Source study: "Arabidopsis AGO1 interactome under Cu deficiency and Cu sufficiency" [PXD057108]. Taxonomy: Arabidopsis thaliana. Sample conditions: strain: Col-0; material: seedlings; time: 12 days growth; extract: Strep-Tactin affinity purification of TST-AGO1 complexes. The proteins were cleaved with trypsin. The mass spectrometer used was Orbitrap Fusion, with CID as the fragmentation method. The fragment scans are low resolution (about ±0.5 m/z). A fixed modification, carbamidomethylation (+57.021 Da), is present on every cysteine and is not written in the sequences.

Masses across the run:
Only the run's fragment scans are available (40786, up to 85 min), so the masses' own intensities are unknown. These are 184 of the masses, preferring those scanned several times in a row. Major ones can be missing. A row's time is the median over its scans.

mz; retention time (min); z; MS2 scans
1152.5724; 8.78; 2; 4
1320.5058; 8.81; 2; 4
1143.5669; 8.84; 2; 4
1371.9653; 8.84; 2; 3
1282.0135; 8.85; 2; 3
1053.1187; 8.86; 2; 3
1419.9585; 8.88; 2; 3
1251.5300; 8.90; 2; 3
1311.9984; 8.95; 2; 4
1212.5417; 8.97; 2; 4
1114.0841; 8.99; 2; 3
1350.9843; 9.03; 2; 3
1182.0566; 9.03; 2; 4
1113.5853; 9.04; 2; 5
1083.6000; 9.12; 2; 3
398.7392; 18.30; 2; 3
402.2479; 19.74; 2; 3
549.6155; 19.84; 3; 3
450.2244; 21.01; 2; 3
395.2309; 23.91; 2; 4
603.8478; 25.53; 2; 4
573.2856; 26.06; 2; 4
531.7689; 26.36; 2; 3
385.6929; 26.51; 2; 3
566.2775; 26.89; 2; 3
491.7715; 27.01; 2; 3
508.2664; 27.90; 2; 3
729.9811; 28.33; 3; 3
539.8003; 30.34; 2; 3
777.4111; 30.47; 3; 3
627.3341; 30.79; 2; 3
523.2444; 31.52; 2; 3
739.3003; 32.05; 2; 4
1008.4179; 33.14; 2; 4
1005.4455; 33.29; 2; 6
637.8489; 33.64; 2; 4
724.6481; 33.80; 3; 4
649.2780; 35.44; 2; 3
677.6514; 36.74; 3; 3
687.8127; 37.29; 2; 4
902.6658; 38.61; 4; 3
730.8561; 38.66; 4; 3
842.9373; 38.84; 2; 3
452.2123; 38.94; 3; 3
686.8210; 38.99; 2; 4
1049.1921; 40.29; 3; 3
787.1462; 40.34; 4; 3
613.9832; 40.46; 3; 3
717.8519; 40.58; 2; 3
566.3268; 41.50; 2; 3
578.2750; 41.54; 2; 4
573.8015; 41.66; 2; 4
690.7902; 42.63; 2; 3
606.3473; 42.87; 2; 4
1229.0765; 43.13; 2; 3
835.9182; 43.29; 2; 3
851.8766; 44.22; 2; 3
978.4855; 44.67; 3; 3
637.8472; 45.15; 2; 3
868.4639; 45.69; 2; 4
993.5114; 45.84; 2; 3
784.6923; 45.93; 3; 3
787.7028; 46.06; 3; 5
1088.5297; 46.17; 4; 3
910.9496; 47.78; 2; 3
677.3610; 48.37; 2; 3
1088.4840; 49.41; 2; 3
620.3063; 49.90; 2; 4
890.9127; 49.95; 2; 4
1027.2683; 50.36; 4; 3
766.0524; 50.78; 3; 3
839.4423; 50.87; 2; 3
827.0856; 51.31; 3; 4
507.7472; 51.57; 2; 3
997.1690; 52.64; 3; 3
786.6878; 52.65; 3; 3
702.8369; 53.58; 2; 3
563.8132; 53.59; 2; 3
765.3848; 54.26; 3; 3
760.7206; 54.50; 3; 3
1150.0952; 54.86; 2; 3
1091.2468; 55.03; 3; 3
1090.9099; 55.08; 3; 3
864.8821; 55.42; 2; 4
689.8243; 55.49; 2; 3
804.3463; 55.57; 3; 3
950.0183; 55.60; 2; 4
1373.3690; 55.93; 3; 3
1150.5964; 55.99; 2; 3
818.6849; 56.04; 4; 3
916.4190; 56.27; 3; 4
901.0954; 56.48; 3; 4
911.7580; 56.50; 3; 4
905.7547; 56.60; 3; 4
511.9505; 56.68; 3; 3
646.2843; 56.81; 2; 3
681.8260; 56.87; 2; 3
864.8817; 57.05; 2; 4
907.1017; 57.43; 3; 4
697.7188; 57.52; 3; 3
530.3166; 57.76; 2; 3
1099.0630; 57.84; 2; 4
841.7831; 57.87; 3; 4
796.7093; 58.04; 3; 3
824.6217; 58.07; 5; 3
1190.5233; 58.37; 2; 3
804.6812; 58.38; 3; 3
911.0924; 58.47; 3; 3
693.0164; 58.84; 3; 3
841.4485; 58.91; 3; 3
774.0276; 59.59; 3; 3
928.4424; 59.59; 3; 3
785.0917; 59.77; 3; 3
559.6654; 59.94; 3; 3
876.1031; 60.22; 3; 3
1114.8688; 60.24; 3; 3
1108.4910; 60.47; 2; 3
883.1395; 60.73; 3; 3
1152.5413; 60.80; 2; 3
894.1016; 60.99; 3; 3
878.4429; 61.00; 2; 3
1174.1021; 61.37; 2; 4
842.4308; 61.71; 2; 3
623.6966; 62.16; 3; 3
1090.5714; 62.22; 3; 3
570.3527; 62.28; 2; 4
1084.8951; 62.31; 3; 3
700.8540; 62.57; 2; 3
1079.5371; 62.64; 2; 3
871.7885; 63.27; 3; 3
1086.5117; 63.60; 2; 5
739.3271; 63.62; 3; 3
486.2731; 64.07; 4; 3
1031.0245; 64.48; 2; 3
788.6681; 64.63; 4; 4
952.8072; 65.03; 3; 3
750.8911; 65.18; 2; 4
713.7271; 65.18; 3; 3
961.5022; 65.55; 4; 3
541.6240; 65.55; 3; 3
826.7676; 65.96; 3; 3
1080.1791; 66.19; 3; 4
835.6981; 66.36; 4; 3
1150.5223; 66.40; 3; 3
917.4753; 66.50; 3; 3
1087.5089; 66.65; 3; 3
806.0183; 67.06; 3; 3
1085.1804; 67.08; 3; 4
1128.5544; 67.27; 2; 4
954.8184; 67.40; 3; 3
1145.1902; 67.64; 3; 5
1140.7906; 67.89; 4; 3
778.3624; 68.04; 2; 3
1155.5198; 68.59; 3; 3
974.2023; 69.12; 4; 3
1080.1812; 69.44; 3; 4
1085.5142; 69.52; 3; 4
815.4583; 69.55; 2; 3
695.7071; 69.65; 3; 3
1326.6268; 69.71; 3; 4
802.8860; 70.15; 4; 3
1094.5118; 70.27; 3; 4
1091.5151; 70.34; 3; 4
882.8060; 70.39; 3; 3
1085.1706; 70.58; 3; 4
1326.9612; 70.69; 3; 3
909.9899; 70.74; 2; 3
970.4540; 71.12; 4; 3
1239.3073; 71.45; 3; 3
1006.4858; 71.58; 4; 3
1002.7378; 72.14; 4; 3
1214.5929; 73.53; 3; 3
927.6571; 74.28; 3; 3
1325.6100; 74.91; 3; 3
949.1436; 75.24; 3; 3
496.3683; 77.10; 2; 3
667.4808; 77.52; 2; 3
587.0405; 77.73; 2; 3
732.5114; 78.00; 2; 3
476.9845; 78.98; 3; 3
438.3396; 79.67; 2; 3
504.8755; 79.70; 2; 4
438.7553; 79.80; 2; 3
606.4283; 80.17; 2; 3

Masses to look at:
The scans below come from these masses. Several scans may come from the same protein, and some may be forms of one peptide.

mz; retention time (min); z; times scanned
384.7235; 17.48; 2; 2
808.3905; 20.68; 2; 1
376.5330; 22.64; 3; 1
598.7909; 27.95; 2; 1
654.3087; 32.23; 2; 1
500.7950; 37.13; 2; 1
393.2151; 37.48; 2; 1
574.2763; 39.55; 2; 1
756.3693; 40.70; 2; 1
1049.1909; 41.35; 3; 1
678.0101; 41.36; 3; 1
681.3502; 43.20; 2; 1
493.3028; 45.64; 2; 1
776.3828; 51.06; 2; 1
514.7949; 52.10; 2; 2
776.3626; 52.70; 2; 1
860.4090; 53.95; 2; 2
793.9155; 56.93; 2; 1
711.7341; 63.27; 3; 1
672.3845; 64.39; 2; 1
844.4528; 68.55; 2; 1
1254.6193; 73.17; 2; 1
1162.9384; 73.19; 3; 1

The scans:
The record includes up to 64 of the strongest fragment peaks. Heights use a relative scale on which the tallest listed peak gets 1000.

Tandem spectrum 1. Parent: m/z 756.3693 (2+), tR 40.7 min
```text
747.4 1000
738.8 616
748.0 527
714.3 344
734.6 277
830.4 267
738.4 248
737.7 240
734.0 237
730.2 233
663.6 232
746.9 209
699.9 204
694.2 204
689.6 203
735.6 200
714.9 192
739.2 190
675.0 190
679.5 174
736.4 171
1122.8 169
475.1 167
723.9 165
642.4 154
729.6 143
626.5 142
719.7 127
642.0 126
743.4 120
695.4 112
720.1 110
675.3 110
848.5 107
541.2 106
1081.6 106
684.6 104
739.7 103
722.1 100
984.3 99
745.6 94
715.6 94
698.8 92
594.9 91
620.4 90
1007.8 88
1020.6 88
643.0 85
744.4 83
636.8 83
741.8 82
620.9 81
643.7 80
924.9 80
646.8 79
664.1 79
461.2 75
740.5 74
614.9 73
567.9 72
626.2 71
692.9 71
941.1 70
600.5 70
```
Assigned peaks: {"620.4": "y5", "830.4": "y7 +PL", "1081.6": "y9 +HN", "626.5": "y11^2+ +GI", "675.0": "y12^2+ +P", "664.1": "b6-18", "747.4": "prec-18^2+"}
Proposed sequence: YPGIHNPLDDTNR
Posterior probability: 98%
Close rivals: none found
From: hypothetical protein (AT9943_LOCUS11747, A0A7G2EPN5)

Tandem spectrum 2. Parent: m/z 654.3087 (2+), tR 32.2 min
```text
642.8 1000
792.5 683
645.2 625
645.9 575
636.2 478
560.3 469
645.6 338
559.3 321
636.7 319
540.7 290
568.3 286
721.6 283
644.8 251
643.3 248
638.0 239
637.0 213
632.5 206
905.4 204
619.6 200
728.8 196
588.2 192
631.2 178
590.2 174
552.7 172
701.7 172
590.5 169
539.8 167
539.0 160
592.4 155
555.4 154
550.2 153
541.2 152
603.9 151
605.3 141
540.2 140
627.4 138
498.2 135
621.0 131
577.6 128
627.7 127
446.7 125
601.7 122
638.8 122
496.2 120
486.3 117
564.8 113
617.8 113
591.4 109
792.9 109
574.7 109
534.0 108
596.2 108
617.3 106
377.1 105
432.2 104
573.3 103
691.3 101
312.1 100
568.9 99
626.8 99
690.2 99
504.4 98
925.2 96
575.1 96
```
Assigned peaks: {"312.1": "y2 +HR", "590.2": "y4 +DY", "792.5": "y6 +AM", "905.4": "y7 +L", "573.3": "y4-17", "498.2": "b5-18", "645.2": "prec-18^2+"}
Proposed sequence: TAETLAMDYHR
Posterior probability: 99%
Close rivals: none found
From: UDP-glucuronic acid decarboxylase 1 (UXS1, Q8VZC0)

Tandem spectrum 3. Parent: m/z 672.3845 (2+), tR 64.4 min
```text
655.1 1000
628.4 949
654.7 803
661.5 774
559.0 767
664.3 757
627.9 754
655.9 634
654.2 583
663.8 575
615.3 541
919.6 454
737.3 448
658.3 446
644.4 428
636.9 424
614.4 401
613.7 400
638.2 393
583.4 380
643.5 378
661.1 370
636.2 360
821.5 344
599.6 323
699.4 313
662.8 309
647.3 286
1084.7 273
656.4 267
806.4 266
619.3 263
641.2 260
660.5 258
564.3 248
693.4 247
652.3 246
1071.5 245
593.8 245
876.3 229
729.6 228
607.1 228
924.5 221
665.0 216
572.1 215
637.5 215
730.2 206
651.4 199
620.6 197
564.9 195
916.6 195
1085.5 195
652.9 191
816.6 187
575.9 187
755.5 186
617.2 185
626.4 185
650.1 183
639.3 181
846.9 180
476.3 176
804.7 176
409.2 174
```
Assigned peaks: {"729.6": "y7", "816.6": "y8 +S", "615.3": "b5", "1084.7": "b9", "663.8": "prec-18^2+", "1085.5": "b9 isotope"}
Proposed sequence: VWEISEKLVGLA
Posterior probability: 35%
Close rivals: LWEVSEKLVGLA, 25%
The evidence is split between these peptides.

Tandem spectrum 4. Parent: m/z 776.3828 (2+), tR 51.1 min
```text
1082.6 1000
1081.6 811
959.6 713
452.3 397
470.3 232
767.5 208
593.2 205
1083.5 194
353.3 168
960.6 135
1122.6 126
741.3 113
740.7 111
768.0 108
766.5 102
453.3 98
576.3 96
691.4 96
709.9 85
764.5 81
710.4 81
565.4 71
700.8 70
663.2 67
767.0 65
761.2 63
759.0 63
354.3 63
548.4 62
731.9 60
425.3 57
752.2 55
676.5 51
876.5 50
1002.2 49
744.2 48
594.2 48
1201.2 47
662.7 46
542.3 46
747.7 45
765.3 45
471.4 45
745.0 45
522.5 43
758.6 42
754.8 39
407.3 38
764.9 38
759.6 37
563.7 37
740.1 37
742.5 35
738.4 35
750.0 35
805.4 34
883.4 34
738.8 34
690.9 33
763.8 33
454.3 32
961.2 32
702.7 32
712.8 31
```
Assigned peaks: {"676.5": "y6", "805.4": "y7 +E", "959.6": "y9 +PG", "1122.6": "y10 +Y", "741.3": "y13^2+ +PNF", "593.2": "b5", "876.5": "b8 +PGE", "576.3": "b5-17", "565.4": "a5", "767.5": "prec-18^2+", "594.2": "b5 isotope", "960.6": "y9 isotope"}
Proposed sequence: APNFYPGEPMSLTK
Posterior probability: 90%
Close rivals: none found
From: Pentatricopeptide repeat (PPR) superfamily protein (At1g64430, Q8VYZ8)

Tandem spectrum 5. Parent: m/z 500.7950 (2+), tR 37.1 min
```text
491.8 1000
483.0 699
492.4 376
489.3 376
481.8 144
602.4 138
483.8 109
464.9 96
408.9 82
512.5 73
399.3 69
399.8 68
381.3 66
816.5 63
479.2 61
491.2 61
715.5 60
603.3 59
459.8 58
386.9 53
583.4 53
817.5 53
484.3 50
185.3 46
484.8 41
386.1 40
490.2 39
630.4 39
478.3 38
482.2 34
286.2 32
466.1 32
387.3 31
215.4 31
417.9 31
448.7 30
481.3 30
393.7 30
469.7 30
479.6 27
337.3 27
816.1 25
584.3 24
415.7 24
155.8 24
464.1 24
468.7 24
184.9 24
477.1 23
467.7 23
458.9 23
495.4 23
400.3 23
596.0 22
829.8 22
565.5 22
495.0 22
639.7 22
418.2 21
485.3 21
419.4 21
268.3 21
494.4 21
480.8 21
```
Assigned peaks: {"418.2": "y3 +NER", "489.3": "y4 +A", "602.4": "y5 +L", "715.5": "y6 +L", "816.5": "y7 +T", "408.9": "y7^2+", "399.3": "b4", "512.5": "b5 +L", "583.4": "b6 +A", "268.3": "b3-18", "381.3": "b4-18", "494.4": "b5-18", "565.5": "b6-18", "491.8": "prec-18^2+", "490.2": "y4 isotope", "603.3": "y5 isotope"}
Proposed sequence: LATLLANER
Posterior probability: 99%
Close rivals: none found
From: Probable beta-1,3-galactosyltransferase 12 (B3GALT12, Q66GS2)

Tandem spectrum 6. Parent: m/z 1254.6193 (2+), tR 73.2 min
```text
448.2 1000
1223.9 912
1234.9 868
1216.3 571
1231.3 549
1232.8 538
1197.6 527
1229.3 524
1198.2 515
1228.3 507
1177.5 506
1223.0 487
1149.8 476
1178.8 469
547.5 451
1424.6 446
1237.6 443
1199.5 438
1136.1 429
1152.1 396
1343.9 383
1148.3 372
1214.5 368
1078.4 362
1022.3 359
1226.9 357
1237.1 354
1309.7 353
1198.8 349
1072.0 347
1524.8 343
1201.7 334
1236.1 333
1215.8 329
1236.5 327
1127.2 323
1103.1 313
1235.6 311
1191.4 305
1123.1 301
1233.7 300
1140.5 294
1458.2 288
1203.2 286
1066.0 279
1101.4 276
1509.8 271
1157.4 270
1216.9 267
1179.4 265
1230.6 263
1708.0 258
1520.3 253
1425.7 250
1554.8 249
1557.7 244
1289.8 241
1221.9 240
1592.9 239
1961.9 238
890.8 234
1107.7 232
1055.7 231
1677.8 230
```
Assigned peaks: {"448.2": "y4", "547.5": "y5 +V", "1309.7": "y12", "1424.6": "y13 +D", "1022.3": "y19^2+", "1072.0": "y20^2+ +V", "1055.7": "a10", "1425.7": "y13 isotope"}
Proposed sequence: AFFVFGDSLVDSGNNNYLVTTAR as its M+1 isotope
Posterior probability: 65%
Close rivals: AFFVFGDSLVDSGNN(deam)NYLVTTAR, 5%
A deamidated peptide is hard to tell from a heavier isotope of the unmodified one.
From: GDSL esterase/lipase At4g28780 (At4g28780, Q9SVU5) (or a close relative), if the peptide is right

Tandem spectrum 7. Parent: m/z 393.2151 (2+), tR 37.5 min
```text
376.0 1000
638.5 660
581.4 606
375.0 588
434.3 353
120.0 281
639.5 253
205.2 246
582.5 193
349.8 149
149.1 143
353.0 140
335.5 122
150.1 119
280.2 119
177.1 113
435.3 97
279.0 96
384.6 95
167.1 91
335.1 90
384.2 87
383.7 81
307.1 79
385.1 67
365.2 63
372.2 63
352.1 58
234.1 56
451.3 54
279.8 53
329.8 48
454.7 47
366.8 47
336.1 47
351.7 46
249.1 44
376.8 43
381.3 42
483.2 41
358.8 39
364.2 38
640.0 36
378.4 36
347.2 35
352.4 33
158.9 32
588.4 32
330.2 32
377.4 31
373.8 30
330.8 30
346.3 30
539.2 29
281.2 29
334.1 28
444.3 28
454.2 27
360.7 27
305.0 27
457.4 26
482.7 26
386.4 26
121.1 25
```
Assigned peaks: {"234.1": "y2 +SK", "335.1": "y3 +T", "434.3": "y4 +V", "581.4": "y5 +F", "638.5": "y6 +G", "205.2": "b2 +FG", "352.1": "b3 +F", "451.3": "b4 +V", "177.1": "a2", "384.2": "prec-18^2+", "435.3": "y4 isotope", "582.5": "y5 isotope"}
Proposed sequence: FGFVTSK
Posterior probability: 99%
Close rivals: none found
From: GDSL esterase/lipase At4g28780 (At4g28780, Q9SVU5) (or a close relative)

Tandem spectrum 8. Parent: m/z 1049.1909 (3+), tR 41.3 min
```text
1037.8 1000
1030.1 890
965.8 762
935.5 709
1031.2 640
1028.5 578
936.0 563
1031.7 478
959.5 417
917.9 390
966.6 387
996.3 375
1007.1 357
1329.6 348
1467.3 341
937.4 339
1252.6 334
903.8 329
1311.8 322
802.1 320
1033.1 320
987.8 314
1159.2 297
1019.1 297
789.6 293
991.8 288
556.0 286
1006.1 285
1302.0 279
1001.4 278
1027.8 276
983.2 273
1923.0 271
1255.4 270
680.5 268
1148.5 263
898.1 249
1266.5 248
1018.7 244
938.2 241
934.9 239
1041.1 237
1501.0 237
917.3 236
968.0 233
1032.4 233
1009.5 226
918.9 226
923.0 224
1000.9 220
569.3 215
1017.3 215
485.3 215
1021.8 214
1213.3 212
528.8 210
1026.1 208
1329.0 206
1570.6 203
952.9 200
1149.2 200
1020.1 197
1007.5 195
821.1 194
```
Assigned peaks: -
Proposed sequence: unassigned

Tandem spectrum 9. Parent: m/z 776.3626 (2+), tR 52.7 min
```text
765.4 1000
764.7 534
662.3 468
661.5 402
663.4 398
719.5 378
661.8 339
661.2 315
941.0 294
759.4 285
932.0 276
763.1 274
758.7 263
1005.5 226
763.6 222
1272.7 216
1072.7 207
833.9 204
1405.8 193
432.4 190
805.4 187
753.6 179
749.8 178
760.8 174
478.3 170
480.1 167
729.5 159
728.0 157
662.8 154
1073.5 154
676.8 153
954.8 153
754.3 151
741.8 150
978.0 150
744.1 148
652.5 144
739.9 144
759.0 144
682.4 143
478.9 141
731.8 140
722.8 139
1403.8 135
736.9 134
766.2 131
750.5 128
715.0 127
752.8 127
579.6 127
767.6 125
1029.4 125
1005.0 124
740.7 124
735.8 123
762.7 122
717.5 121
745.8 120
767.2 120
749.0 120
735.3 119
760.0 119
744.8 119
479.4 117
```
Assigned peaks: {"663.4": "y5", "1005.5": "y8 +DNL", "719.5": "y12^2+", "662.3": "b6", "1272.7": "y11-18", "767.6": "prec-18^2+"}
Proposed sequence: NFADVDNLENCIK
Posterior probability: 90%
Close rivals: none found
From: Afadin/alpha-actinin-binding protein (At2g18876, Q8GW47)

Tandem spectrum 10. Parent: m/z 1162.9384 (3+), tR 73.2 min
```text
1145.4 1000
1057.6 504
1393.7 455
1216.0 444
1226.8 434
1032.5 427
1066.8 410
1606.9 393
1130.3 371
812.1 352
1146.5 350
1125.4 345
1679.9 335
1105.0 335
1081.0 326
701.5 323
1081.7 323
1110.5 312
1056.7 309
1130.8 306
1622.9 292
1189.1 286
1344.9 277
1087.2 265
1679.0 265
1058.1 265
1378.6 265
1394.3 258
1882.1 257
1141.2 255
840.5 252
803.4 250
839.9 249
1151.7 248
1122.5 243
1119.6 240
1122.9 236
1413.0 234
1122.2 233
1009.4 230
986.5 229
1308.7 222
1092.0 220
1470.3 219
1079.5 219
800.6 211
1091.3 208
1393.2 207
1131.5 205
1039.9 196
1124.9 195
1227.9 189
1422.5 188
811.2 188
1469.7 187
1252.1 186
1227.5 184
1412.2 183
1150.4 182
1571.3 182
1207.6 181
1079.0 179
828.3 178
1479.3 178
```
Assigned peaks: {"701.5": "y7", "800.6": "y8 +V", "986.5": "y10 +N(deam)A", "1057.6": "y11 +A", "1622.9": "y17", "812.1": "y17^2+", "1679.9": "y18 +G", "840.5": "y18^2+", "1882.1": "y20 +TT", "1189.1": "y25^2+", "1009.4": "b9", "1110.5": "b10 +T", "1207.6": "b11 +P", "1066.8": "b21^2+", "1130.8": "b22^2+ +Q", "1216.0": "b24^2+ +GI", "1308.7": "b26^2+ +AN(deam)", "1393.7": "b28^2+ +AV", "1422.5": "b29^2+ +G"}
Proposed sequence: TPGHPENFETPGIEVTTGPLGQGIAN(deam)AVGLALAEK
Posterior probability: 65%
Close rivals: TPGHPENFETPGIEVTTGPLGQ(deam)GIANAVGLALAEK, 20%
The doubt is over which residue is modified.
From: Transketolase-1, chloroplastic (TKL-1, Q8RWV0)

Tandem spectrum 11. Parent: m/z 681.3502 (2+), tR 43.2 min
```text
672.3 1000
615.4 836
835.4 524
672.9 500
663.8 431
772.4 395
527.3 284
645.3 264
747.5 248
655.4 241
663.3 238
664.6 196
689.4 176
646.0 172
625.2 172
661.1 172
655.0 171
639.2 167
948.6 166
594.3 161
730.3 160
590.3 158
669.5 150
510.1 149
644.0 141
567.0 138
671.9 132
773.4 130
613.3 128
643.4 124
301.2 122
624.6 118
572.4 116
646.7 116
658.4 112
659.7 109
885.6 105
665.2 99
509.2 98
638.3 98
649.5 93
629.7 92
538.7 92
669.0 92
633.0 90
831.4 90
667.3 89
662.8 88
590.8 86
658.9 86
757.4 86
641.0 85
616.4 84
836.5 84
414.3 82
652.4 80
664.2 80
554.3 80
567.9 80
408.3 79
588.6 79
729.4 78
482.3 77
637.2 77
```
Assigned peaks: {"615.4": "y6", "672.3": "y7 +G", "835.4": "y8 +Y", "948.6": "y9 +L", "301.2": "b3 +SNV", "414.3": "b4 +L", "527.3": "b5 +L", "747.5": "b7 +YG", "729.4": "b7-18", "616.4": "y6 isotope", "836.5": "y8 isotope"}
Proposed sequence: SNVLLYGPPGCGK
Posterior probability: 99%
Close rivals: none found
From: Peroxisomal ATPase PEX1 (PEX1, Q9FNP1)

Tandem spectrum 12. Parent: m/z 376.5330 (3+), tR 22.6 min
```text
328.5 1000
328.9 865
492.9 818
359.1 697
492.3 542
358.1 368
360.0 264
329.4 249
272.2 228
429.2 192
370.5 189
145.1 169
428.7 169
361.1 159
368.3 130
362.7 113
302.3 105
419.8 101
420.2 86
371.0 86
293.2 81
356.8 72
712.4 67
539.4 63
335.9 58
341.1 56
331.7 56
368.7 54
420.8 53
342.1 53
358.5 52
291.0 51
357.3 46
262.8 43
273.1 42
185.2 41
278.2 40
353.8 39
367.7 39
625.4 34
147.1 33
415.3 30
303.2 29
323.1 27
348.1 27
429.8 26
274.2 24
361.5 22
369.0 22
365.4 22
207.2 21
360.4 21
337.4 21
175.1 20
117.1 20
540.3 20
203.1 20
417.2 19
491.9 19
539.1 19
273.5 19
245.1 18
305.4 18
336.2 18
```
Assigned peaks: -
Proposed sequence: unassigned

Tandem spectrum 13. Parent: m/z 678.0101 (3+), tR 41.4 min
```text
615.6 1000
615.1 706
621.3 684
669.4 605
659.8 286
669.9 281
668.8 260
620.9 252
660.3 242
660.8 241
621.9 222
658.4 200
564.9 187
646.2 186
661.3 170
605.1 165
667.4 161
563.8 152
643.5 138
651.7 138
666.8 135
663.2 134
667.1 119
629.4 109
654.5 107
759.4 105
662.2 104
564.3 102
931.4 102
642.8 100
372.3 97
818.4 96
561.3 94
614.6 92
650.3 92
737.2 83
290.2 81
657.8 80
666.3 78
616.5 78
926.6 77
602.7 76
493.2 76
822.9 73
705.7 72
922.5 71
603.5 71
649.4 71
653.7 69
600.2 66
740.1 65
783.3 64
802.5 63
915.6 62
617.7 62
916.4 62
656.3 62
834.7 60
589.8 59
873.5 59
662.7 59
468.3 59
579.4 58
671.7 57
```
Assigned peaks: -
Proposed sequence: no confident match

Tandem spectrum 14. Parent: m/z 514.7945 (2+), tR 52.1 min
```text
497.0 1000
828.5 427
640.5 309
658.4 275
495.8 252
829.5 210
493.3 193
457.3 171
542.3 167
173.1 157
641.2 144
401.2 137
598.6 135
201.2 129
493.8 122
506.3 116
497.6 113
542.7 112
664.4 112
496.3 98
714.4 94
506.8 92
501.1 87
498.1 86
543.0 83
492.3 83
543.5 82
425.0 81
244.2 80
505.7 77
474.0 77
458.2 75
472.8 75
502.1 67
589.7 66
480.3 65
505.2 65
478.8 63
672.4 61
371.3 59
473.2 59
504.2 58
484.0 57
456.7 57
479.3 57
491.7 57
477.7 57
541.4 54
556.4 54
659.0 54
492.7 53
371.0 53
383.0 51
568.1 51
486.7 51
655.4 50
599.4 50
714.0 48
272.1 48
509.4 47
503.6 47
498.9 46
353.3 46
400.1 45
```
Assigned peaks: {"658.4": "y5", "828.5": "y7 +AV", "201.2": "b2 +SI", "272.1": "b3 +A", "371.3": "b4 +V", "672.4": "b6 +WD", "353.3": "b4-18", "173.1": "a2", "829.5": "y7 isotope"}
Proposed sequence: SIAVWDIPK
Posterior probability: 98%
Close rivals: none found
From: Probable beta-1,3-galactosyltransferase 12 (B3GALT12, Q66GS2) (or a close relative)

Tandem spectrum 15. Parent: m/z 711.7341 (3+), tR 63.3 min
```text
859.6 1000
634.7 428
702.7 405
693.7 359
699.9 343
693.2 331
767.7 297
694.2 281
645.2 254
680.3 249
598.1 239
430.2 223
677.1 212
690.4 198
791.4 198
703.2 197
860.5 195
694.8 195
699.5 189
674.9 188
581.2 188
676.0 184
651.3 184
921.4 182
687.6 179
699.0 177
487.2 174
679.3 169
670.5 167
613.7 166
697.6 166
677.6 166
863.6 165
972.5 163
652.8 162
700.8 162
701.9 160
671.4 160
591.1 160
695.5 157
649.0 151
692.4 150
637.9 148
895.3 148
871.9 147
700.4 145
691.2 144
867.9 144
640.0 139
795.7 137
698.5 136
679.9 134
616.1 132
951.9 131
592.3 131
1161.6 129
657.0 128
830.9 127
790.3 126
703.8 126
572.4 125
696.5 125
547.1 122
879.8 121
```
Assigned peaks: {"634.7": "y6", "859.6": "y8 +PQ", "972.5": "y9 +L", "790.3": "b7", "1161.6": "b11", "637.9": "b12^2+ +L", "860.5": "y8 isotope"}
Proposed sequence: LATEYLVSQGVLPQTVLSSK
Posterior probability: 90%
Close rivals: none found
From: Uncharacterized protein At4g26450 (At4g26450, P0CB21)

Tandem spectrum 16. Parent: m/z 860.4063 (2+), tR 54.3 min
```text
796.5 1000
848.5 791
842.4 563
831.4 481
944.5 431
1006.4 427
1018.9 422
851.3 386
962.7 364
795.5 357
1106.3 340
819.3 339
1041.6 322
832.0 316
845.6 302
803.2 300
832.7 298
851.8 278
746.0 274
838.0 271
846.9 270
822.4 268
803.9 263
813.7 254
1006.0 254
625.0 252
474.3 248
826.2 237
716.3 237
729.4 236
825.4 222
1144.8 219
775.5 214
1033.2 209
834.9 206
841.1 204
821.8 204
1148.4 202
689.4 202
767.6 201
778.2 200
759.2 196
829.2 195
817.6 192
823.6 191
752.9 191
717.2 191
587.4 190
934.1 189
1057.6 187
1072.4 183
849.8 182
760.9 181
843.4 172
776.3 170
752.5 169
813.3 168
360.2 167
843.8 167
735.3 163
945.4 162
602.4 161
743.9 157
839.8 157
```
Assigned peaks: {"360.2": "y3 +NAR", "474.3": "y4 +N", "587.4": "y5 +L", "716.3": "y6 +E", "831.4": "y7 +D", "944.5": "y8 +L", "1057.6": "y9 +L", "1144.8": "y10 +S", "752.5": "y13^2+ +ACQ", "759.2": "b7-17", "851.3": "prec-18^2+", "945.4": "y8 isotope"}
Proposed sequence: SEACQSLLDELNNAR
Posterior probability: 99%
Close rivals: none found
From: HAD-superfamily hydrolase, subfamily IG, 5'-nucleotidase (At2g23890, A0A178VR03)

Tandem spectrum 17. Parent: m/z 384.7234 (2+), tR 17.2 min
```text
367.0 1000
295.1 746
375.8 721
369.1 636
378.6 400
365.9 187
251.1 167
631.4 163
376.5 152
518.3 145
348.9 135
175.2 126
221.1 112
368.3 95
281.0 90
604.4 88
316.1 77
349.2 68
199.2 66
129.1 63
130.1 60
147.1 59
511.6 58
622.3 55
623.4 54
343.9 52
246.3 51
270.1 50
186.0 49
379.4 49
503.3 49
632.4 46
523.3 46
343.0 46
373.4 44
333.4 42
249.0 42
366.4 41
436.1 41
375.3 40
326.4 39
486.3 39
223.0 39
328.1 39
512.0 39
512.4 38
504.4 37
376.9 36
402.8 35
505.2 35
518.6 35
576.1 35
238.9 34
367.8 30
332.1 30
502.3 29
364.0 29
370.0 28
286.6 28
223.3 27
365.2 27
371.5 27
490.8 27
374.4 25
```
Assigned peaks: {"147.1": "y1 +K", "518.3": "y5", "631.4": "y6 +L", "251.1": "b2 +HL", "523.3": "b5 +NAS", "622.3": "b6 +V", "129.1": "y1-18", "604.4": "b6-18", "375.8": "prec-18^2+", "376.5": "prec-17^2+", "632.4": "y6 isotope"}
Proposed sequence: HLNASVK
Posterior probability: 85%
Close rivals: none found
From: Beta-ketoacyl-[acyl-carrier-protein] synthase III, chloroplastic (At1g62640, P49243)

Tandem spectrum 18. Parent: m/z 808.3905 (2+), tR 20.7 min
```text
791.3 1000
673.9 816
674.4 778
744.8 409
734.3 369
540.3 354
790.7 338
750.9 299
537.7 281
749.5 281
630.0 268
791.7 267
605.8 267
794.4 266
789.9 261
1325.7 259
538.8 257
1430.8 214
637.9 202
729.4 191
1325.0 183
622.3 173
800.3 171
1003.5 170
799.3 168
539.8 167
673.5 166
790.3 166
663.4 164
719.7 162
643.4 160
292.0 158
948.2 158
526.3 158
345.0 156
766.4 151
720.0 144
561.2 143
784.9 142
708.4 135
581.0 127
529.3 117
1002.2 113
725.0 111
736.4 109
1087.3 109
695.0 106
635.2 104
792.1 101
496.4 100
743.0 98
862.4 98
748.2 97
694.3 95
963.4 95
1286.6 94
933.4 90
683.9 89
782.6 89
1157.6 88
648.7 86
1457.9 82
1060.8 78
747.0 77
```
Assigned peaks: {"529.3": "y5", "643.4": "y6 +N", "1430.8": "y13", "799.3": "prec-18^2+"}
Proposed sequence: GGAGENKETENPSGIR
Posterior probability: 90%
Close rivals: none found
From: Plant UBX domain-containing protein 5 (PUX5, Q7Y175)

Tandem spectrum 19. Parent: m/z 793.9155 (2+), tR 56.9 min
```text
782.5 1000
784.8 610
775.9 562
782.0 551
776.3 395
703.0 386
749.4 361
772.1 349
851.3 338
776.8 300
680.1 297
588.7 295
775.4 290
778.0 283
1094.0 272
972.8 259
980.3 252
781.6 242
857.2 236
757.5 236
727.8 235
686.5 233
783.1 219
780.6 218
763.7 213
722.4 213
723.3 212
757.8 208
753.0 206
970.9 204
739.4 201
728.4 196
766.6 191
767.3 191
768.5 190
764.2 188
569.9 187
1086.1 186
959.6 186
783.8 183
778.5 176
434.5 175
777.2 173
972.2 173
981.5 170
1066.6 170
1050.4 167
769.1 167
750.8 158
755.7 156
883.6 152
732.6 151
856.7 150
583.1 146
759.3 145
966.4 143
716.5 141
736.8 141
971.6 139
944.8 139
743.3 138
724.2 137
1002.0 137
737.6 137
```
Assigned peaks: {"716.5": "y6", "784.8": "prec-18^2+"}
Proposed sequence: LYGDHGLDVTDLIR
Posterior probability: 90%
Close rivals: none found
From: Paired amphipathic helix protein Sin3-like 2 (SNL2, Q9LFQ3)

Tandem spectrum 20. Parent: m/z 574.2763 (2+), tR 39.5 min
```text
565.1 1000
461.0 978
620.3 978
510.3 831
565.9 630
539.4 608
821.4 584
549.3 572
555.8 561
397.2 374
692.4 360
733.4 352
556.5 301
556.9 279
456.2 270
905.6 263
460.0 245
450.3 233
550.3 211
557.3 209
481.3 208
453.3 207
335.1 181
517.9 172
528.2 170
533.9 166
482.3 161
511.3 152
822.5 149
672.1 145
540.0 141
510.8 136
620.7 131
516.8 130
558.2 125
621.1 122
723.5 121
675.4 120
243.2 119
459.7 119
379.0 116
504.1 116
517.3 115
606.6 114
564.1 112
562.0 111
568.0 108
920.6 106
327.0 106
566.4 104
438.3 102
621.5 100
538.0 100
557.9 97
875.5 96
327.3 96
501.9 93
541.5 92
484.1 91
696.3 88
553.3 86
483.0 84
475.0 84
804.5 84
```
Assigned peaks: {"335.1": "y2 +CR", "450.3": "y3 +D", "692.4": "y5 +LE", "821.4": "y6 +E", "920.6": "y7 +V", "461.0": "y7^2+", "327.3": "b4", "456.2": "b5 +E", "438.3": "b5-18", "565.1": "prec-18^2+", "822.5": "y6 isotope"}
Proposed sequence: GGIVELEDCR
Posterior probability: 99%
Close rivals: none found
From: Pentatricopeptide repeat (PPR) superfamily protein (At1g64430, Q8VYZ8)

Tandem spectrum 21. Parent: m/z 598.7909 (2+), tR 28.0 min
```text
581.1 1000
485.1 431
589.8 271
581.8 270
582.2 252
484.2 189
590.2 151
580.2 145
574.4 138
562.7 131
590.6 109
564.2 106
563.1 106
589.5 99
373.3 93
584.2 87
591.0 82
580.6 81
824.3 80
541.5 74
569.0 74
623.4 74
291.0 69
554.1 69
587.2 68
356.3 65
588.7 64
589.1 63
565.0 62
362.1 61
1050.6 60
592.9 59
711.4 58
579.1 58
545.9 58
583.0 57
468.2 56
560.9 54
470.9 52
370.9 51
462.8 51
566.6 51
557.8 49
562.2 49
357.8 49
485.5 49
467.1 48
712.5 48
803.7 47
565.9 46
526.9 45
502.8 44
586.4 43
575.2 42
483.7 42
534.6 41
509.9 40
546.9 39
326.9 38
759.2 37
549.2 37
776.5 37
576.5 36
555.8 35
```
Assigned peaks: {"362.1": "y3 +SQK", "574.4": "y5 +PD", "711.4": "y6 +H", "824.3": "y7 +L", "373.3": "b3 +WAD", "623.4": "b5 +LH", "1050.6": "b9", "468.2": "b4-18", "589.8": "prec-18^2+", "575.2": "y5 isotope"}
Proposed sequence: WADLHPDSQK
Posterior probability: 90%
Close rivals: none found
From: Nuclear pore complex protein NUP58 (NUP58, Q8RWH9)

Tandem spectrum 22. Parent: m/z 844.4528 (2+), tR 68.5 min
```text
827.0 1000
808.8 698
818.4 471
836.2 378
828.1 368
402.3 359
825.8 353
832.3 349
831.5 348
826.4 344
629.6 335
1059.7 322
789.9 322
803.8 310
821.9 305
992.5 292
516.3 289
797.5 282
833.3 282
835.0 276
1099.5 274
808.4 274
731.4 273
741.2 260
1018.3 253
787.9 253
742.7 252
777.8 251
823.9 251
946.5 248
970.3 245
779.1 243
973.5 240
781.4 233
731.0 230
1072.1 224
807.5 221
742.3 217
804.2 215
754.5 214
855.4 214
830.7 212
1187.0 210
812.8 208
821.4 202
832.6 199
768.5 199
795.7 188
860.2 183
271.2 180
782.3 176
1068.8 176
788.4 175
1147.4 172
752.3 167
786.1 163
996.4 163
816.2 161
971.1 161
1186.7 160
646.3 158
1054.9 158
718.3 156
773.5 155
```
Assigned peaks: {"402.3": "y4", "516.3": "y5 +N", "629.6": "y6 +L", "742.7": "y7 +L", "855.4": "y8 +I", "1099.5": "y10 +ED", "1186.7": "y11 +S", "731.4": "y13^2+ +DC", "787.9": "y14^2+ +L", "718.3": "b6", "946.5": "b8 +DI", "1059.7": "b9 +L", "271.2": "y3-18"}
Proposed sequence: LLDCSEDILLNLAAK
Posterior probability: 99%
Close rivals: none found
From: Peroxisomal ATPase PEX1 (PEX1, Q9FNP1)

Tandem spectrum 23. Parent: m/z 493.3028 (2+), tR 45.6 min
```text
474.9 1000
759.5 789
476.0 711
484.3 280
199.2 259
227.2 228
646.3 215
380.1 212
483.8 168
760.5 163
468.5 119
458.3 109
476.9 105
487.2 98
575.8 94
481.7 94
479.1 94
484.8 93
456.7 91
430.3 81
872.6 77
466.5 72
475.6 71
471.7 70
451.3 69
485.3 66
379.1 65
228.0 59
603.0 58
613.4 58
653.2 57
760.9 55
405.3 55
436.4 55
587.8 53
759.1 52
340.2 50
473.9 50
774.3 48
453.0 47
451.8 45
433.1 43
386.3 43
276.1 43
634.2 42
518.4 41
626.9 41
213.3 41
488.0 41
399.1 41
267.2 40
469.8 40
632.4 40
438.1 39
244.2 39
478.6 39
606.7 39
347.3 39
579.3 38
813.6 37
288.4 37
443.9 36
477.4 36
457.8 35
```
Assigned peaks: {"276.1": "y2 +EK", "405.3": "y3 +E", "518.4": "y4 +I", "646.3": "y5 +Q", "759.5": "y6 +L", "380.1": "y6^2+", "872.6": "y7 +L", "227.2": "b2 +LL", "468.5": "b4 +LQ", "451.3": "b4-17", "199.2": "a2", "484.3": "prec-18^2+", "760.5": "y6 isotope"}
Proposed sequence: LLLQIEEK
Posterior probability: 99%
Close rivals: none found
From: Nuclear pore complex protein NUP58 (NUP58, Q8RWH9)

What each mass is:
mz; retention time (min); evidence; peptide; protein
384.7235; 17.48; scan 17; HLNASVK; At1g62640
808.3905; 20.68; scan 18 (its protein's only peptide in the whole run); GGAGENKETENPSGIR; PUX5 (rests on one peptide)
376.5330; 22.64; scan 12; no label; -
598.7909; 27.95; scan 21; WADLHPDSQK; NUP58
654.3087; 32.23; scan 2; TAETLAMDYHR; UXS1
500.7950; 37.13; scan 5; LATLLANER; B3GALT12
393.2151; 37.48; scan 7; FGFVTSK; At4g28780 (or a close relative)
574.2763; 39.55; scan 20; GGIVELEDCR; Pentatricopeptide repeat (PPR) superfamily protein (Q8VYZ8)
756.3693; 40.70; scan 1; YPGIHNPLDDTNR; hypothetical protein (A0A7G2EPN5)
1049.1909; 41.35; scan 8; no label; -
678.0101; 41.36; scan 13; no label; -
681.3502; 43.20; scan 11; SNVLLYGPPGCGK; PEX1
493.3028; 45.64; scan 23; LLLQIEEK; NUP58
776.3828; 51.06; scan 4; APNFYPGEPMSLTK; Pentatricopeptide repeat (PPR) superfamily protein (Q8VYZ8)
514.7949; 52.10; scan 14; SIAVWDIPK; B3GALT12 (or a close relative)
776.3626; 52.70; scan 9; NFADVDNLENCIK; Afadin/alpha-actinin-binding protein (Q8GW47)
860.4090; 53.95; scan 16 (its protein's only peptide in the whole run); SEACQSLLDELNNAR; HAD-superfamily hydrolase, subfamily IG, 5'-nucleotidase (A0A178VR03) (rests on one peptide)
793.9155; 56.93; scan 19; LYGDHGLDVTDLIR; SNL2
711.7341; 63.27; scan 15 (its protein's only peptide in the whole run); LATEYLVSQGVLPQTVLSSK; At4g26450 (rests on one peptide)
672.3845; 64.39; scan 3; VWEISEKLVGLA (only a guess); -
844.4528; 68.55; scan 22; LLDCSEDILLNLAAK; PEX1
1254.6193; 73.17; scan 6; AFFVFGDSLVDSGNNNYLVTTAR as its M+1 isotope (uncertain); At4g28780 (or a close relative), if the peptide is right
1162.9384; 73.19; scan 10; TPGHPENFETPGIEVTTGPLGQGIAN(deam)AVGLALAEK (site uncertain); TKL-1

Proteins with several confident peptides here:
- Scans 4 and 20: 2 peptides of Pentatricopeptide repeat (PPR) superfamily protein (At1g64430, Q8VYZ8). These scans cover residues 101-110 and 321-334 of its 559 residues.
- Scans 5 and 14: 2 peptides of Probable beta-1,3-galactosyltransferase 12 (B3GALT12, Q66GS2). These scans cover residues 224-232 and 330-338 of its 371 residues. 1 of the peptides could also come from a close relative.
- Scans 11 and 22: 2 peptides of Peroxisomal ATPase PEX1 (PEX1, Q9FNP1). These scans cover residues 761-775 and 879-891 of its 1130 residues.
- Scans 21 and 23: 2 peptides of Nuclear pore complex protein NUP58 (NUP58, Q8RWH9). These scans cover residues 109-126 of its 513 residues.